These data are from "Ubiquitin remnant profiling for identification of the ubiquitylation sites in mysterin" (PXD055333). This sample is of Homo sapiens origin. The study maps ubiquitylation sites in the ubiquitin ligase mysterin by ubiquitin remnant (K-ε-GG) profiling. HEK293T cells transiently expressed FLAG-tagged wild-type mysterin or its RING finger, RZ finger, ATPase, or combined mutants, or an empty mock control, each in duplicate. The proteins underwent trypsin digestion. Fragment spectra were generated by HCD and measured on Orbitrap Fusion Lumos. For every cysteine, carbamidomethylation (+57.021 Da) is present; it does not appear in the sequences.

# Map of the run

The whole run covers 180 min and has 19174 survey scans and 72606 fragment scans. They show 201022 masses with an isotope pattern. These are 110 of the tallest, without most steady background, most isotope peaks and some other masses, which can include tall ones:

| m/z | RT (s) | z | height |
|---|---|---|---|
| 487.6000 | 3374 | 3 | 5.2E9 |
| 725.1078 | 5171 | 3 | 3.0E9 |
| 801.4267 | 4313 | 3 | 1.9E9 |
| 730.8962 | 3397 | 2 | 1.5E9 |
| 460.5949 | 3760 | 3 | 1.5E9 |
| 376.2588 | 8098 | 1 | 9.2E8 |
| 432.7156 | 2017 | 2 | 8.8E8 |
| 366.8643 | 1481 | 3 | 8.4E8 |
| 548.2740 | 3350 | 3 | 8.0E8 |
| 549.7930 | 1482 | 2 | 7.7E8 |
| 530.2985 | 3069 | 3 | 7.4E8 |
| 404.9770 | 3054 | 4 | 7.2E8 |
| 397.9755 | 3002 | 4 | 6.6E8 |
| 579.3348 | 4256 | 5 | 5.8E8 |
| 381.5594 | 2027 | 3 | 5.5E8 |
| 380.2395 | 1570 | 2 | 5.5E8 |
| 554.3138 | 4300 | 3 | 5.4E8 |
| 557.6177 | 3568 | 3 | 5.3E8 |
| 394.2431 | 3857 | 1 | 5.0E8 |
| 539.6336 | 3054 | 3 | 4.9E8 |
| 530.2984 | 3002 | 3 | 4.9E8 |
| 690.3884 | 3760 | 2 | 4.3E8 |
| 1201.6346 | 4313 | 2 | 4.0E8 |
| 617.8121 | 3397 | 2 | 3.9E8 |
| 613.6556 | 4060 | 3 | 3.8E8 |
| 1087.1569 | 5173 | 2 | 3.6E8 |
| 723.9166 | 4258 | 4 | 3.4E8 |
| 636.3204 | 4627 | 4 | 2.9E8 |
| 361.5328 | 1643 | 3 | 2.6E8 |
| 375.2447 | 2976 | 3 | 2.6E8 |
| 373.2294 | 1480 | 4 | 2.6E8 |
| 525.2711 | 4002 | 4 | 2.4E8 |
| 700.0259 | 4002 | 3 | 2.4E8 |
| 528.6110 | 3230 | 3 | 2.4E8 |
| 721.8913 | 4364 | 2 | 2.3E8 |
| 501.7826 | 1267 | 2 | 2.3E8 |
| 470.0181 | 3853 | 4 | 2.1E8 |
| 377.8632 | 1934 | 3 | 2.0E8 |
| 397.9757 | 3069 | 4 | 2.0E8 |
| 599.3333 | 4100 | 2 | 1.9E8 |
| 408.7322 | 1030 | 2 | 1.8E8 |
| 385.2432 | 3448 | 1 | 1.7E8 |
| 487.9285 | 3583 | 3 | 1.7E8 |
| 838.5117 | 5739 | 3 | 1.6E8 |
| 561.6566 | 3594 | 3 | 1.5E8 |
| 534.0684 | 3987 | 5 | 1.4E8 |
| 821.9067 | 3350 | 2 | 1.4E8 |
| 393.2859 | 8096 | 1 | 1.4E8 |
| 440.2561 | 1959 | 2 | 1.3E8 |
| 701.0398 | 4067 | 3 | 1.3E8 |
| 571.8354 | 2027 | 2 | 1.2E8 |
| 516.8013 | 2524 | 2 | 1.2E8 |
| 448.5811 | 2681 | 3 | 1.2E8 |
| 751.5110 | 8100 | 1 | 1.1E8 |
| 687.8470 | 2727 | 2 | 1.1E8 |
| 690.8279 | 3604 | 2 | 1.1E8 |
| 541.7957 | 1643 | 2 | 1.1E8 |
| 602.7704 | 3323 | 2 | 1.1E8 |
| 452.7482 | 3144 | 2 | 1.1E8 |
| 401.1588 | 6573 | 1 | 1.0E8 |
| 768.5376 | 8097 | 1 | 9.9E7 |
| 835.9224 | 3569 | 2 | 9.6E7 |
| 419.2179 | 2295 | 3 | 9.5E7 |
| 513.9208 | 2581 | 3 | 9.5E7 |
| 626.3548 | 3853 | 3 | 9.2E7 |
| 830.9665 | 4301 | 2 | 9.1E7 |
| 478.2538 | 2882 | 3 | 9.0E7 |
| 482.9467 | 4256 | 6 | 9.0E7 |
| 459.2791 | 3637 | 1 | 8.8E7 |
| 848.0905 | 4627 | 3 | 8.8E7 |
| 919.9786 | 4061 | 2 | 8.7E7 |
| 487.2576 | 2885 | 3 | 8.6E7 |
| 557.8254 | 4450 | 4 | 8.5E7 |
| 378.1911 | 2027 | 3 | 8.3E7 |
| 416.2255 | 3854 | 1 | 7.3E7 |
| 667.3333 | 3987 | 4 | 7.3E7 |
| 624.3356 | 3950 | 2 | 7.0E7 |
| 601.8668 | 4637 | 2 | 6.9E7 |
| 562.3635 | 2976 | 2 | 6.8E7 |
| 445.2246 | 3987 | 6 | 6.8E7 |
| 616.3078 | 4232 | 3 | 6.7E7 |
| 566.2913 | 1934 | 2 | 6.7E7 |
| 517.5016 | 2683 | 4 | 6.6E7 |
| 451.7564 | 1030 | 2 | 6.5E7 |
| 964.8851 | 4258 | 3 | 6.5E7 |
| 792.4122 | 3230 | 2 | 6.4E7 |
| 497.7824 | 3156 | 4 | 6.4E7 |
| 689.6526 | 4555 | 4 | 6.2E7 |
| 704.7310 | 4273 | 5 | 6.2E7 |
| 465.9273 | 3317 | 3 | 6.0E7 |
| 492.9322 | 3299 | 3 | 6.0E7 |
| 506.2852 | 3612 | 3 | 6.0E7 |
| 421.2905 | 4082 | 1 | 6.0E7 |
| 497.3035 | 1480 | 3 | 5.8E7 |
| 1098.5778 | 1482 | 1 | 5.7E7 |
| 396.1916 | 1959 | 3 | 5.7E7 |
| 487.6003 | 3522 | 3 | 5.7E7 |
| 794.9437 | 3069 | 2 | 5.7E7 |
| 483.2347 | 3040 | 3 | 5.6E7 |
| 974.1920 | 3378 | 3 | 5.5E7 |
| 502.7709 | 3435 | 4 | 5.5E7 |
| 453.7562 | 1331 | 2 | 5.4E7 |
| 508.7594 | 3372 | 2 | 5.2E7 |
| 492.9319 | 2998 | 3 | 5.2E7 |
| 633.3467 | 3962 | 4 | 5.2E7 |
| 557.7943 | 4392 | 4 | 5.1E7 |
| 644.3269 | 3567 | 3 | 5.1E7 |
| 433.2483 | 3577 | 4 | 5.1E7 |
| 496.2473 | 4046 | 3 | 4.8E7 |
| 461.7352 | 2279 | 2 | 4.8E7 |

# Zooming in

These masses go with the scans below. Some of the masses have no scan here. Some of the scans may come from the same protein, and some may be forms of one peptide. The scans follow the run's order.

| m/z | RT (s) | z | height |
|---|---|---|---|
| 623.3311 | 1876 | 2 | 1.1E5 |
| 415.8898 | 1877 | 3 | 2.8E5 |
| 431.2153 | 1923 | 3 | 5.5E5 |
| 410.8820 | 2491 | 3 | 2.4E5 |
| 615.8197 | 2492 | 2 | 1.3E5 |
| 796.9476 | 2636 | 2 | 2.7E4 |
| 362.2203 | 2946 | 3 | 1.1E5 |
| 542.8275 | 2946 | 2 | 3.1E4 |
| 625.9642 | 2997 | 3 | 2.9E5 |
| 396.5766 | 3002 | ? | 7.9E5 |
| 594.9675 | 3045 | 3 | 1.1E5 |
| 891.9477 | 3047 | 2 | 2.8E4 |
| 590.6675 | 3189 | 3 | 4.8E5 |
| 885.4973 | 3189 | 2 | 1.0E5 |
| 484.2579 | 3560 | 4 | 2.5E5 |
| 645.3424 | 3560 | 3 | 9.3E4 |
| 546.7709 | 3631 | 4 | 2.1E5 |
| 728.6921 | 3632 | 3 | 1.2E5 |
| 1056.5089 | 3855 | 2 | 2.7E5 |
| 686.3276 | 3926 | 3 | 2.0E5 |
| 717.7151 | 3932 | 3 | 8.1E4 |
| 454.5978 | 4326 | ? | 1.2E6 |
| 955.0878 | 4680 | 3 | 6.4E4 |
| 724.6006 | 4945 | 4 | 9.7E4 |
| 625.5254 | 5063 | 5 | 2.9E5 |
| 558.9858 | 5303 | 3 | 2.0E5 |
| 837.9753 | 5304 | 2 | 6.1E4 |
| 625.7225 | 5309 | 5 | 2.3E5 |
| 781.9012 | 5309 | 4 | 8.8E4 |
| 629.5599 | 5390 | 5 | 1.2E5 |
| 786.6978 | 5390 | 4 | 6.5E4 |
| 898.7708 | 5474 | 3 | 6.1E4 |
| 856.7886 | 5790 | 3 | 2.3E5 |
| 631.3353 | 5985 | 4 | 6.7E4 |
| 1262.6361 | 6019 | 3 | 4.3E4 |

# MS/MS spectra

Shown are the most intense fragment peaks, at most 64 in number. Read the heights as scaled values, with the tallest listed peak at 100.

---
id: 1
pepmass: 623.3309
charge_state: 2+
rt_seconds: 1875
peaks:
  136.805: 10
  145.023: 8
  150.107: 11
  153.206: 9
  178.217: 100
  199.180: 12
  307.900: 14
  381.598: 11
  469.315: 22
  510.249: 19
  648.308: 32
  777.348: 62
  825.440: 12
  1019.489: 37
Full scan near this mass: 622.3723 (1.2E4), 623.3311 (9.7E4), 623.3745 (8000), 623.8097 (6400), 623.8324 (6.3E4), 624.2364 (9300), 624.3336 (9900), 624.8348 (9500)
Suggested sequence: LLK(gg)EGSSNQR, probability 90%
Fragment matches: y6 = 648.31, y7 = 777.35, y8 = 1019.49, y8++ = 510.25, b3 = 469.32, a2 = 199.18

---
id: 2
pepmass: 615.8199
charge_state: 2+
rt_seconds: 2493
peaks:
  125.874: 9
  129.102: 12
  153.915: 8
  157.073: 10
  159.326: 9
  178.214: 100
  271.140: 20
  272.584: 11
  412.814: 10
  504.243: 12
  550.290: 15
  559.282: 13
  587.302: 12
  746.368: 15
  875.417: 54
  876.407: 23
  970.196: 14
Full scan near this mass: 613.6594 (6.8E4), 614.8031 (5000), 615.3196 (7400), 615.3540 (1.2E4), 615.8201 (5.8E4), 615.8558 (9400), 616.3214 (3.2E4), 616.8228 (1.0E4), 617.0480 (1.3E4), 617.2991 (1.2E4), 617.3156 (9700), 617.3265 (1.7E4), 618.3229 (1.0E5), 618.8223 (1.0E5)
Suggested sequence: LK(gg)EELEEAR, probability 95%
Fragment matches: y4 = 504.24, y6 = 746.37, y7 = 875.42, y8++ = 559.28

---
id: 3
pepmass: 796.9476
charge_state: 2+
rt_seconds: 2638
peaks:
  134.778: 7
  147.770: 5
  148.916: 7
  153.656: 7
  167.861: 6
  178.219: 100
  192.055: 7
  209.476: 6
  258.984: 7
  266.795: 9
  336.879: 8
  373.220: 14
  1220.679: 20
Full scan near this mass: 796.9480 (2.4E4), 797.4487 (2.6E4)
Suggested sequence: ANK(gg)TPLRPLDPTR, probability 60% or anything else, probability 40%
Fragment matches: y3 = 373.22, b10 = 1220.68

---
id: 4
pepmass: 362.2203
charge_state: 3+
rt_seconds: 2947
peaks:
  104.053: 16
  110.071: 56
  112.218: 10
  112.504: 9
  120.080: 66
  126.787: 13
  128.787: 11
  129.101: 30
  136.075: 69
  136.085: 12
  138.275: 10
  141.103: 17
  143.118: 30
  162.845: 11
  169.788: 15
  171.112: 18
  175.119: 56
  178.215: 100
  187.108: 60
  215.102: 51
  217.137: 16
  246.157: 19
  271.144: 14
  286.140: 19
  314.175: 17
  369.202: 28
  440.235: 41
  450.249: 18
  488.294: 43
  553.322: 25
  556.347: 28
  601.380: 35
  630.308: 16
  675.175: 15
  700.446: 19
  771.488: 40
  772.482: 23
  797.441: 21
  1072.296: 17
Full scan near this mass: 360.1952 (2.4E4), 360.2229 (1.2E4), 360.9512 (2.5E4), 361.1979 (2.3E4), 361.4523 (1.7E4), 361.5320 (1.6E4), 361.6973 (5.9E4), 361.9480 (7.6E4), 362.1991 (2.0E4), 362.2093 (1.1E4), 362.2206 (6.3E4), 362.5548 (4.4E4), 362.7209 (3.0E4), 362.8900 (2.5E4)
Suggested sequence: VDVAVLK(gg)AR, probability 99%
Fragment matches: y1 = 175.12, y2 = 246.16, y3 = 488.29, y4 = 601.38, y5 = 700.45, y6 = 771.49, b2 = 215.10, b3 = 314.18, a2 = 187.11, internal DVA = 286.14

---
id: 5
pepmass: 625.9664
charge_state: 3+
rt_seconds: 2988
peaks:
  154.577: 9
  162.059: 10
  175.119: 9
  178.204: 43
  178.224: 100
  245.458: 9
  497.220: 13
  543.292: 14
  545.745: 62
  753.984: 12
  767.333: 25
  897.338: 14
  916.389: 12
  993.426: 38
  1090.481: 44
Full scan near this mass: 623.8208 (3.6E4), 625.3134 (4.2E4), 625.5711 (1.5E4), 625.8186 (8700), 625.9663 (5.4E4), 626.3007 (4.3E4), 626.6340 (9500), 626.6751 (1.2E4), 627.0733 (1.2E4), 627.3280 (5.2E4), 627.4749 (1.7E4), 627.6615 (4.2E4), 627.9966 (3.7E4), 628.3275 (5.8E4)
Suggested sequence: QGSLSAK(gg)PPESEGFGDR, probability 90%
Fragment matches: y1 = 175.12, y7 = 767.33, y9 = 993.43, y9++ = 497.22, y10 = 1090.48, y10++ = 545.75

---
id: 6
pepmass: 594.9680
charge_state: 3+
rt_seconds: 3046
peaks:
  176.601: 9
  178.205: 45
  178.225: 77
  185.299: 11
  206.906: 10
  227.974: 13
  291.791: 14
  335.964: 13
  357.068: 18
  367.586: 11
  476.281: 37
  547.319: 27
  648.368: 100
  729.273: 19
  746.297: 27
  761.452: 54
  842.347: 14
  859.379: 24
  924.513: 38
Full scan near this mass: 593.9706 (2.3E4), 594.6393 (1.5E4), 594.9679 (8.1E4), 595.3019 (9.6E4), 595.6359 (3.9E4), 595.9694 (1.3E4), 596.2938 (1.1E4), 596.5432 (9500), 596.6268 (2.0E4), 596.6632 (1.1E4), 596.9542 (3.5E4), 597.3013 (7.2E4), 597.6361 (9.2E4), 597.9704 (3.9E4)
Suggested sequence: INSDDSNLYLTASK(gg)K, probability 90%
Fragment matches: y3 = 476.28, y4 = 547.32, y5 = 648.37, y6 = 761.45, y7 = 924.51, b7 = 746.30, b8 = 859.38, b7-NH3 = 729.27, b8-NH3 = 842.35

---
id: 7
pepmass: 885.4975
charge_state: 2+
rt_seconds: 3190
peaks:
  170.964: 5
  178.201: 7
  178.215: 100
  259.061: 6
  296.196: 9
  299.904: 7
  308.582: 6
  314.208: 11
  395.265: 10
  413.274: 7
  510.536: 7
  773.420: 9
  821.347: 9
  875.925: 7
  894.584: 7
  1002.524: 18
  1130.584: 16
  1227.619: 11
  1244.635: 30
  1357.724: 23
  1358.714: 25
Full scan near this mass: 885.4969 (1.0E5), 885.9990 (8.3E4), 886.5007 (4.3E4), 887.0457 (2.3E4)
Suggested sequence: VLTVINQTQK(gg)ENLR, probability 90%
Fragment matches: y5 = 773.42, y7 = 1002.52, y8 = 1130.58, y9 = 1244.64, y10 = 1357.72, b3 = 314.21, b4 = 413.27, y9-NH3 = 1227.62, b3-H2O = 296.20, b4-H2O = 395.27

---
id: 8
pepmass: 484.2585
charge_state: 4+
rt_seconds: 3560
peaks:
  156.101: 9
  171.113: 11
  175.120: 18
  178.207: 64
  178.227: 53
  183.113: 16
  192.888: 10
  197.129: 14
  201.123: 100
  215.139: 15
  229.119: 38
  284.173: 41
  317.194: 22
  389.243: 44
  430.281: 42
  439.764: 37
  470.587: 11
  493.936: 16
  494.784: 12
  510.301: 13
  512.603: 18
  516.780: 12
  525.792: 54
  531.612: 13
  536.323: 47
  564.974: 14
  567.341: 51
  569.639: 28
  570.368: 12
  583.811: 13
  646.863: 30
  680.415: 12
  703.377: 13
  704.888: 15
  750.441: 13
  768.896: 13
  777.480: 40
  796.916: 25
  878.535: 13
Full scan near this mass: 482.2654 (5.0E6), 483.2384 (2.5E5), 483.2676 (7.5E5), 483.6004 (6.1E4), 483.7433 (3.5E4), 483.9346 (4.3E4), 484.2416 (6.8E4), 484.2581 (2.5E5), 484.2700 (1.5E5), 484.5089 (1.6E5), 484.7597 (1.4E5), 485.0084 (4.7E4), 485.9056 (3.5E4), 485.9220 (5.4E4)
Suggested sequence: LDIGNEK(gg)GDTPLHIAAR, probability 99%
Fragment matches: y1 = 175.12, y3 = 317.19, y4 = 430.28, y5 = 567.34, y5++ = 284.17, y6 = 680.42, y7 = 777.48, y7++ = 389.24, y8 = 878.54, y8++ = 439.76, y10++ = 525.79, y11++ = 646.86, y13+++ = 512.60, y14++ = 796.92, y14+++ = 531.61, b2 = 229.12, y10-H2O++ = 516.78, a2 = 201.12, internal IG = 171.11

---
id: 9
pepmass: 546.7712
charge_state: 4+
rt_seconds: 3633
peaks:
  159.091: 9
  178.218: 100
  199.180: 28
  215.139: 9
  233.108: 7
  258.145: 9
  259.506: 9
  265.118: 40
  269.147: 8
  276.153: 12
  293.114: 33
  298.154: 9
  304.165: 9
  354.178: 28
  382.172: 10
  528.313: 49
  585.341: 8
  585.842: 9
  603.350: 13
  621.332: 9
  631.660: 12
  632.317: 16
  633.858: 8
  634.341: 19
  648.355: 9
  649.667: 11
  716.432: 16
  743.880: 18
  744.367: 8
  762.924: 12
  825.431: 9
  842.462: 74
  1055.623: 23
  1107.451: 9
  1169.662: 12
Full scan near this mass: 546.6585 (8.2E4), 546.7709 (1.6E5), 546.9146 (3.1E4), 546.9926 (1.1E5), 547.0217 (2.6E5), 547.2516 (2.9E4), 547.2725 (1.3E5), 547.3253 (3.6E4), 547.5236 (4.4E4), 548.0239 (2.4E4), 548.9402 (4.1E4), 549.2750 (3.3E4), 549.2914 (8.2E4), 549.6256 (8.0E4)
Suggested sequence: YEYK(gg)SDQWKPLNLEEK, probability 85% or anything else, probability 15%
Fragment matches: y2 = 276.15, y5 = 632.32, y7 = 842.46, y12++ = 743.88, b2 = 293.11, y2-H2O = 258.15, y7-NH3 = 825.43, y10-NH3++ = 634.34, a2 = 265.12, immonium W = 159.09

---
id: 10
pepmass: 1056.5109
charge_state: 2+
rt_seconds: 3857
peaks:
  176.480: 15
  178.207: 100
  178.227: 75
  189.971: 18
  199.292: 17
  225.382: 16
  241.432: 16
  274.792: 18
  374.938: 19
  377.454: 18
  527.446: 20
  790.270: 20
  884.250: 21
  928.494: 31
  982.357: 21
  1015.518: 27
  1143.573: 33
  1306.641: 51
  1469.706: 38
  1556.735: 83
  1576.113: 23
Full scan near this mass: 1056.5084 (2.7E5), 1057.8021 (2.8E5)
Suggested sequence: GANAK(gg)SYYQSSVQYLYR, probability 90%
Fragment matches: y7 = 928.49, y8 = 1015.52, y9 = 1143.57, y10 = 1306.64, y11 = 1469.71, y12 = 1556.74

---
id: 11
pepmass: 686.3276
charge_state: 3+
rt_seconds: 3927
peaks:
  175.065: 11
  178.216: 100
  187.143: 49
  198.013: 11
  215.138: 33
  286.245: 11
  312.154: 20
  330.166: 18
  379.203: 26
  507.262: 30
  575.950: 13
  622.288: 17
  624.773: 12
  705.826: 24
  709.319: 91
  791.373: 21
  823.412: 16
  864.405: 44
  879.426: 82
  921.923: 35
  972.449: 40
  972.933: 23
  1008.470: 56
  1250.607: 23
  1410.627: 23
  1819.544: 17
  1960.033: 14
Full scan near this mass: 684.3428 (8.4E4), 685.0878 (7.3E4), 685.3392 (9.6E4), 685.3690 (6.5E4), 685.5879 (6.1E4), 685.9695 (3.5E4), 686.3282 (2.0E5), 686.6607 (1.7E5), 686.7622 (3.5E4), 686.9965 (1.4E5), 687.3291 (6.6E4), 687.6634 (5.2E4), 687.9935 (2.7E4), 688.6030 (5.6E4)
Suggested sequence: ITDFGLCK(gg)EGISDGATMK, probability 99%
Fragment matches: y3 = 379.20, y5 = 507.26, y6 = 622.29, y7 = 709.32, y9 = 879.43, y10 = 1008.47, y11 = 1250.61, y12 = 1410.63, y12++ = 705.83, y15++ = 864.41, y16++ = 921.92, y17++ = 972.45, b2 = 215.14, b3 = 330.17, b3-H2O = 312.15, a2 = 187.14

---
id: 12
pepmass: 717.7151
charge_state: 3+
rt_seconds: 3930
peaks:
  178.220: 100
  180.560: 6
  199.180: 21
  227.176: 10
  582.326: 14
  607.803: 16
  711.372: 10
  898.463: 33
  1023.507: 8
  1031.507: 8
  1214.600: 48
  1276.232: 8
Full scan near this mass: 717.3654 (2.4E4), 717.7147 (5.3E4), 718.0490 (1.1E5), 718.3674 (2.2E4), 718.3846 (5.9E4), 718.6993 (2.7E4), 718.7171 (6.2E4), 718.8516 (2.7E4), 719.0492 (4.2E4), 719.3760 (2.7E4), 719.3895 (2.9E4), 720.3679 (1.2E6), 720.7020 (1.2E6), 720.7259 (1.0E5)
Suggested sequence: LLEPGSLGGIPSPAK(gg)SEEQK, probability 50% or LLEPGSLGGIPSPAKSEEQK(gg), probability 10% or anything else, probability 40%
Fragment matches, assuming the first: y10 = 1214.60, y10++ = 607.80, y17++ = 898.46, b2 = 227.18, a2 = 199.18

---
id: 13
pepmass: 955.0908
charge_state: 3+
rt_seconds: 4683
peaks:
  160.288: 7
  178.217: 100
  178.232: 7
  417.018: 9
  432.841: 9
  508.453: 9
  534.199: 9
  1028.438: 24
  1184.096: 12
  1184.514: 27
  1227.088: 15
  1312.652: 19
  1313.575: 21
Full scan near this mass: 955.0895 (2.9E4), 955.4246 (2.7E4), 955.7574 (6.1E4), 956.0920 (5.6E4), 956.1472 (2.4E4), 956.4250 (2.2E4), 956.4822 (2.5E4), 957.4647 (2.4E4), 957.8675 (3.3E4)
Suggested sequence: DK(gg)AQETM(ox)DSLAMVEGVSSCQDLYR, probability 30% or DK(gg)AQETMDSLAM(ox)VEGVSSCQDLYR, probability 30% or anything else, probability 40%
Fragment matches, assuming the first: y8 = 1028.44, y10 = 1184.51, y11 = 1313.58

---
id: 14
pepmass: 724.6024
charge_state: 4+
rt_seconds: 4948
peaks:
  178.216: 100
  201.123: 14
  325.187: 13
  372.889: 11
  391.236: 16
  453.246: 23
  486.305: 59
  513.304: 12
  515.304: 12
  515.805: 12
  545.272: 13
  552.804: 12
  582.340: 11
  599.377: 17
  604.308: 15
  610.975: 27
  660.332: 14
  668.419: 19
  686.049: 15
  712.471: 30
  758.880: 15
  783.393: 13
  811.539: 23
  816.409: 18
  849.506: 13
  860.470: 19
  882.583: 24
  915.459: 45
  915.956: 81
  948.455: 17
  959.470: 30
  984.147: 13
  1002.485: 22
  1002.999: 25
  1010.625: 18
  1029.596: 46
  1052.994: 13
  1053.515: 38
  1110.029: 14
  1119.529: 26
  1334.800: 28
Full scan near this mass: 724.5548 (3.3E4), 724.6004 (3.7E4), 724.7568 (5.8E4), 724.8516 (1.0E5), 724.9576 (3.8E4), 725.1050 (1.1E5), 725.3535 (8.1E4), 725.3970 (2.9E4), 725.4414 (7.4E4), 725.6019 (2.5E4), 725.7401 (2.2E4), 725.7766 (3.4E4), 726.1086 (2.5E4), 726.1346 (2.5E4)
Suggested sequence: MSLLSQMTSSPTDCLFKHIASGNQK(gg), probability 45% or MSLLSQMTSSPTDCLFK(gg)HIASGNQK, probability 45%
Fragment matches, assuming the first: y12++ = 758.88, y13++ = 816.41, y15++ = 915.46, y17++ = 1002.49, y18++ = 1052.99, b6 = 660.33, y19-NH3++ = 1110.03, y15++ isotope = 915.96

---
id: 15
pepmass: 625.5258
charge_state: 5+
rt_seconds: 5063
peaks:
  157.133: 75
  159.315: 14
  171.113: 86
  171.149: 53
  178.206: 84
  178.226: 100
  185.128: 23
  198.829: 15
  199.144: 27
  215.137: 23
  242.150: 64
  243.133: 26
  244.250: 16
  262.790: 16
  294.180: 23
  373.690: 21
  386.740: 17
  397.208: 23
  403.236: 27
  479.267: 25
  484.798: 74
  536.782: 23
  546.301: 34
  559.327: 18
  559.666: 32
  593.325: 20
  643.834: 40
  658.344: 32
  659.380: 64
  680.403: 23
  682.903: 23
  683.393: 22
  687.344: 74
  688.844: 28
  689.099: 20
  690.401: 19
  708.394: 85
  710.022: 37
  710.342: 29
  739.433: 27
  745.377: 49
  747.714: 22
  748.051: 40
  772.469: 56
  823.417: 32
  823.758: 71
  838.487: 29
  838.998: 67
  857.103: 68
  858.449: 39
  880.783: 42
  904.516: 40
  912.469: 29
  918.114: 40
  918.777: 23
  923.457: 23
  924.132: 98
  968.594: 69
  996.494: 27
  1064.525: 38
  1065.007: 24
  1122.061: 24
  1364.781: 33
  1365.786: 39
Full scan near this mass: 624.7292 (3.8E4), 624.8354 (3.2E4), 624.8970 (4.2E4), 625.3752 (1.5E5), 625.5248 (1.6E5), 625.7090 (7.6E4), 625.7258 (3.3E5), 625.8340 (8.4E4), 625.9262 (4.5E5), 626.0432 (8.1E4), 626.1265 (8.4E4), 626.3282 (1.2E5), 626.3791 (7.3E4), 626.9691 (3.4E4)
Suggested sequence: VAAIEATGAVIHFGNGK(gg)SVDDVLSHFAQR, probability 99%
Fragment matches: y5 = 658.34, y6 = 745.38, y7 = 858.45, y8++ = 479.27, y9++ = 536.78, y11++ = 643.83, y12++ = 687.34, y18++ = 1064.53, y18+++ = 710.02, y19+++ = 747.71, y22+++ = 823.42, y23+++ = 857.10, y24+++ = 880.78, b2 = 171.11, b3 = 242.15, y19+++ isotope = 748.05, y22+++ isotope = 823.76

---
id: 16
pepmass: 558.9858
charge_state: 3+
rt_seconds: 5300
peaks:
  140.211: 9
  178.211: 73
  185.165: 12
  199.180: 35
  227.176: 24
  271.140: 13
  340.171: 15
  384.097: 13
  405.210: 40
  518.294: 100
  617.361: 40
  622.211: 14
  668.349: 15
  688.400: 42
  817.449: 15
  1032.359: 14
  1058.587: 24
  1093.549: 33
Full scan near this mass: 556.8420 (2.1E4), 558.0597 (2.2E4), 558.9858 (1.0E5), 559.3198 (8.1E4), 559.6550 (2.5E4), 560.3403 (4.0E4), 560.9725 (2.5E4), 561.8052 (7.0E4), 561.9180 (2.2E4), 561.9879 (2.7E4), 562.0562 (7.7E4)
Suggested sequence: LLLK(gg)EFEAVLTER, probability 99%
Fragment matches: y3 = 405.21, y4 = 518.29, y5 = 617.36, y6 = 688.40, y7 = 817.45, y9 = 1093.55, y10++ = 668.35, b2 = 227.18, b8 = 1058.59, a2 = 199.18

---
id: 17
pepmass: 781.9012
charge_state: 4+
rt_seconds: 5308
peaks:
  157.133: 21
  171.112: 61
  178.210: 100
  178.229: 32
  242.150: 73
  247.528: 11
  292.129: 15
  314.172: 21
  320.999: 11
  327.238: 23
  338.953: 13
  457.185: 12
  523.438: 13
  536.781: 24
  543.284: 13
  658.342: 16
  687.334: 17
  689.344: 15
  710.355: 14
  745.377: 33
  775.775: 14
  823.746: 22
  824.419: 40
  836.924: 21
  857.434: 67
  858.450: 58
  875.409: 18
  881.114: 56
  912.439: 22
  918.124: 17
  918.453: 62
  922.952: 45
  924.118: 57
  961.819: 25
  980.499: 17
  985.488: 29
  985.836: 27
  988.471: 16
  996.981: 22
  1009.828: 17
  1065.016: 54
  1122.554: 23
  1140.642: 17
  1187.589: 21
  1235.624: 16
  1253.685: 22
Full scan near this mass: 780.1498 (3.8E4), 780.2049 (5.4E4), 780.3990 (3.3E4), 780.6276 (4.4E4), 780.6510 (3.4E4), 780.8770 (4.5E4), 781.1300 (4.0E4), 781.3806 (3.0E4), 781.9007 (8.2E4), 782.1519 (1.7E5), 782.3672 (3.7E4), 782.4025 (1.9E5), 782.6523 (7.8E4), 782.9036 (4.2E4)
Compared with scan 15, the neutral mass is about 0.98 Da heavier. Shared peaks include scan 15's b2, b3, y5, y6, y7, y9++ and y12++. Shifted by that mass, divided by the ion's charge: that scan's y18++ to 1065.02, y18+++ to 710.36, y22+++ to 823.75, y23+++ to 857.43, y24+++ to 881.11.
Suggested sequence: VAAIEATGAVIHFGN(deam)GK(gg)SVDDVLSHFAQR, probability 90%
Fragment matches: y5 = 658.34, y6 = 745.38, y7 = 858.45, y9++ = 536.78, y10 = 1187.59, y12++ = 687.33, y14++ = 836.92, y16++ = 922.95, y18++ = 1065.02, y18+++ = 710.36, y22+++ = 823.75, y23+++ = 857.43, y24+++ = 881.11, y25+++ = 924.12, y26+++ = 961.82, y27+++ = 985.49, b2 = 171.11, b3 = 242.15, internal AIE = 314.17, internal HFGN(deam) = 457.19

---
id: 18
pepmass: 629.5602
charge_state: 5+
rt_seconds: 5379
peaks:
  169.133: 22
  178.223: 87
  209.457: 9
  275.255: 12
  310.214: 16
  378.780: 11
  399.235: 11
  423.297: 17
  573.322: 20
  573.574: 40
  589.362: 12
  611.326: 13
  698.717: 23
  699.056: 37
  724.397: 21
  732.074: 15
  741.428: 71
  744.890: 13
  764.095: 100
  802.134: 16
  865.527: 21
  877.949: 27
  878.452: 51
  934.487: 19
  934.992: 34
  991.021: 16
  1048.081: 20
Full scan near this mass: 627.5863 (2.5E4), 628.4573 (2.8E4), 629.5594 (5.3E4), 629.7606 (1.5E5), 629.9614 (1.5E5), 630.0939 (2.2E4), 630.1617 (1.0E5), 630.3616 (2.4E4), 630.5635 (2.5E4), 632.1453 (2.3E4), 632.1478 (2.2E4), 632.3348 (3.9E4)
Suggested sequence: VK(gg)SAQLLPVLLLHAEDHATQHLEVVLR, probability 90%
Fragment matches: y7 = 865.53, y15++ = 877.95, y16++ = 934.49, y17++ = 991.02, y18+++ = 698.72, y20+++ = 764.10, b6 = 741.43, b5-NH3 = 611.33, b6-NH3 = 724.40, internal LPV = 310.21, internal LLPV = 423.30, y18+++ isotope = 699.06, y15++ isotope = 878.45, y16++ isotope = 934.99

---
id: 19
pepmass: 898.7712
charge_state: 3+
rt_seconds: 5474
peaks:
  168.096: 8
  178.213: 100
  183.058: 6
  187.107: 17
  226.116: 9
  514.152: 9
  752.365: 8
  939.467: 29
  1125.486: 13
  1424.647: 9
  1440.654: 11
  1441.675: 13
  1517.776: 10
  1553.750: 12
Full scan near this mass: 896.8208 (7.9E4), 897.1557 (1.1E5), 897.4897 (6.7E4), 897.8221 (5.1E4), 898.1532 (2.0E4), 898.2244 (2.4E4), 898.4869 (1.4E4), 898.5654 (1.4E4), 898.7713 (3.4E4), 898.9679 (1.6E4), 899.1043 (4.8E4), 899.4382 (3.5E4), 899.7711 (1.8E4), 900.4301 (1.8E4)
Suggested sequence: DVQETLMPQVLTTLEEDSK(gg)M(ox)TR, probability 60% or anything else, probability 40%
Fragment matches: y5 = 752.37, y8 = 1125.49, y11 = 1440.65, y12 = 1553.75, y15++ = 939.47, a2 = 187.11

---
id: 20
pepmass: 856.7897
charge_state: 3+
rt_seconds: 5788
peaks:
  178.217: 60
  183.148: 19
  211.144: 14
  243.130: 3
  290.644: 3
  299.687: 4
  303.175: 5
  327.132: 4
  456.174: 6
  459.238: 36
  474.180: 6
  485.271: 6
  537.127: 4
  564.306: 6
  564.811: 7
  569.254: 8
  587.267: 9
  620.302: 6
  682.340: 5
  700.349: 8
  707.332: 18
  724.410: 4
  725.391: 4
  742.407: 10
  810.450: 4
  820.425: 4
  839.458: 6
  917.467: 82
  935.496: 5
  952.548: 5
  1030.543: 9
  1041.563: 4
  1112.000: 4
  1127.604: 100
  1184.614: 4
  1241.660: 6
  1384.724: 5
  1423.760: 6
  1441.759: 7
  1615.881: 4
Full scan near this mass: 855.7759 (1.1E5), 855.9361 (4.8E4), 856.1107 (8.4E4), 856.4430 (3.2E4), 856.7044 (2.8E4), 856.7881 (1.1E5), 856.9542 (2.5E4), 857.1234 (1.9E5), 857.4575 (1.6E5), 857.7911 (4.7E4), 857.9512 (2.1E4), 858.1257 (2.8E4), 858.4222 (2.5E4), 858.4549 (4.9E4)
Suggested sequence: ETNELLK(gg)ELGSLPLPLSTSEQR, probability 99%
Fragment matches: y2 = 303.18, y5 = 620.30, y6 = 707.33, y7 = 820.43, y8 = 917.47, y8++ = 459.24, y9 = 1030.54, y10 = 1127.60, y10++ = 564.31, y13 = 1384.72, b4 = 474.18, b5 = 587.27, b6 = 700.35, b9 = 1184.61, b12 = 1441.76, b3-H2O = 327.13, b4-H2O = 456.17, b5-H2O = 569.25, b6-H2O = 682.34, b12-H2O = 1423.76, internal LP-CO = 183.15, internal LP = 211.14, internal LK(gg)E = 485.27, y10++ isotope = 564.81

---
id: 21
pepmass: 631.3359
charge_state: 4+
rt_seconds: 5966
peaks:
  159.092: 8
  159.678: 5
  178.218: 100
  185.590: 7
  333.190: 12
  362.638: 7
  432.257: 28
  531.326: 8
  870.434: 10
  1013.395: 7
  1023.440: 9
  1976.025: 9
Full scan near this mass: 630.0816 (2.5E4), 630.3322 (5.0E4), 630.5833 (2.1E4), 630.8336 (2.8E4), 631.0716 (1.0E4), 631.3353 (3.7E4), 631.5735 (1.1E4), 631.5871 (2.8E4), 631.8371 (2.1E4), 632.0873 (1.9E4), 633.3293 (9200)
Suggested sequence: NLSK(gg)ILPALCHDITDWVVGTR, probability 60% or anything else, probability 40%
Fragment matches: y3 = 333.19, y4 = 432.26, y5 = 531.33, y15++ = 870.43, immonium W = 159.09

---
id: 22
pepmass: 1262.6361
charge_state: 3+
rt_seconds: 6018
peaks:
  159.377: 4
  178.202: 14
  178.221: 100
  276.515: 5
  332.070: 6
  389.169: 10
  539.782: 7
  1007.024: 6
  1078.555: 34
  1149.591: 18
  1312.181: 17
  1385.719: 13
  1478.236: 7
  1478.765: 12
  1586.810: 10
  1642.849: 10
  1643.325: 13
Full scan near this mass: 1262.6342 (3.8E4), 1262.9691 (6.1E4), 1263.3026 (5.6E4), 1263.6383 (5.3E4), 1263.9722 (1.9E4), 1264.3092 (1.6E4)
Suggested sequence: ATDTINSQGQFPSYLETVTK(gg)DILAPNLQWHAGR, probability 60% or anything else, probability 40%
Fragment matches: y9 = 1078.56, y9++ = 539.78, y10 = 1149.59, y22++ = 1312.18, y23++ = 1385.72, y25++ = 1478.24, y28++ = 1642.85, b4 = 389.17

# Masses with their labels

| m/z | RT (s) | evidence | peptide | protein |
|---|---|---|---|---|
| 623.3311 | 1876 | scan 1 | LLK(gg)EGSSNQR | EIF4G1 |
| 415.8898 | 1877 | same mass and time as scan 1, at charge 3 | LLK(gg)EGSSNQR | EIF4G1 |
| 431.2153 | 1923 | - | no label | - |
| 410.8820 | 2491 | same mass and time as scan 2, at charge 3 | LK(gg)EELEEAR | EIF4G1 |
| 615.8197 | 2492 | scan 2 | LK(gg)EELEEAR | EIF4G1 |
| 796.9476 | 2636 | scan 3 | ANK(gg)TPLRPLDPTR (uncertain) | EIF4G1, if the peptide is right |
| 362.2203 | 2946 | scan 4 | VDVAVLK(gg)AR | EIF4G1 |
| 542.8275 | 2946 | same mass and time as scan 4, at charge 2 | VDVAVLK(gg)AR | EIF4G1 |
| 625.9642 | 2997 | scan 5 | QGSLSAK(gg)PPESEGFGDR | ANKRD27 |
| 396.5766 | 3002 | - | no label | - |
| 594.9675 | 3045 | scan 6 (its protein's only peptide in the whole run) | INSDDSNLYLTASK(gg)K | RAB34 (rests on one peptide) |
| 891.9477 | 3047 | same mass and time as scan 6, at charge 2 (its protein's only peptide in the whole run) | INSDDSNLYLTASK(gg)K | RAB34 (rests on one peptide) |
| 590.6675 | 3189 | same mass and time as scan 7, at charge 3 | VLTVINQTQK(gg)ENLR | RPL35 |
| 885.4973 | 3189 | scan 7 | VLTVINQTQK(gg)ENLR | RPL35 |
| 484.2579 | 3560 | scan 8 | LDIGNEK(gg)GDTPLHIAAR | ANKRD27 |
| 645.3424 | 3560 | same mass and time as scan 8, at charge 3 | LDIGNEK(gg)GDTPLHIAAR | ANKRD27 |
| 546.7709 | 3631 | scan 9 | YEYK(gg)SDQWKPLNLEEK | EIF4G1 |
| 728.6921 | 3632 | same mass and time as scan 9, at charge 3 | YEYK(gg)SDQWKPLNLEEK | EIF4G1 |
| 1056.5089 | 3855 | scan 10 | GANAK(gg)SYYQSSVQYLYR | DNAAF5 |
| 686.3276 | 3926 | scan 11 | ITDFGLCK(gg)EGISDGATMK | AKT2 |
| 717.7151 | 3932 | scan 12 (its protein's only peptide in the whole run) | LLEPGSLGGIPSPAK(gg)SEEQK (uncertain) | TIMM22, if the peptide is right (rests on one peptide) |
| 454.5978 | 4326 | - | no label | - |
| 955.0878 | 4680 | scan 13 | DK(gg)AQETM(ox)DSLAMVEGVSSCQDLYR (only a guess) | DNAAF5, if the peptide is right |
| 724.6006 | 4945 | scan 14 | MSLLSQMTSSPTDCLFKHIASGNQK(gg) (site uncertain) | ANKRD27 |
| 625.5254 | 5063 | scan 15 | VAAIEATGAVIHFGNGK(gg)SVDDVLSHFAQR | DNAAF5 |
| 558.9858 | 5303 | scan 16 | LLLK(gg)EFEAVLTER | CCDC127 |
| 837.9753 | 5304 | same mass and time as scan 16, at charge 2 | LLLK(gg)EFEAVLTER | CCDC127 |
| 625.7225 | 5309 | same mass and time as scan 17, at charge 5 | VAAIEATGAVIHFGN(deam)GK(gg)SVDDVLSHFAQR | DNAAF5 |
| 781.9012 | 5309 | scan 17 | VAAIEATGAVIHFGN(deam)GK(gg)SVDDVLSHFAQR | DNAAF5 |
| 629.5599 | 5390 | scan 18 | VK(gg)SAQLLPVLLLHAEDHATQHLEVVLR | DNAAF5 |
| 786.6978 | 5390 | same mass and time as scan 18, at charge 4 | VK(gg)SAQLLPVLLLHAEDHATQHLEVVLR | DNAAF5 |
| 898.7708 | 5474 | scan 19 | DVQETLMPQVLTTLEEDSK(gg)M(ox)TR (uncertain) | DNAAF5, if the peptide is right |
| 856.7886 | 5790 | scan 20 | ETNELLK(gg)ELGSLPLPLSTSEQR | STX12 |
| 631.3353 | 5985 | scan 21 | NLSK(gg)ILPALCHDITDWVVGTR (uncertain) | DNAAF5, if the peptide is right |
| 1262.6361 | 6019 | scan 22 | ATDTINSQGQFPSYLETVTK(gg)DILAPNLQWHAGR (uncertain) | DNAAF5, if the peptide is right |

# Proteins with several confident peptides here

- Scans 1, 2, 4 and 9: 4 peptides of Eukaryotic translation initiation factor 4 gamma 1 (EIF4G1, Q04637). These scans cover residues 594-609, 880-888, 1450-1459 and 1499-1507 of its 1599 residues. Scan 3 may belong here too.
- Scans 5, 8 and 14: 3 peptides of Ankyrin repeat domain-containing protein 27 (ANKRD27, Q96NW4). These scans cover residues 364-380, 387-411 and 558-574 of its 1050 residues.
- Scans 10, 15, 17 and 18: 3 peptides of Dynein axonemal assembly factor 5 (DNAAF5, Q86Y56). These scans cover residues 225-253, 377-403 and 776-792 of its 855 residues. Scans 13, 19, 21 and 22 may belong here too.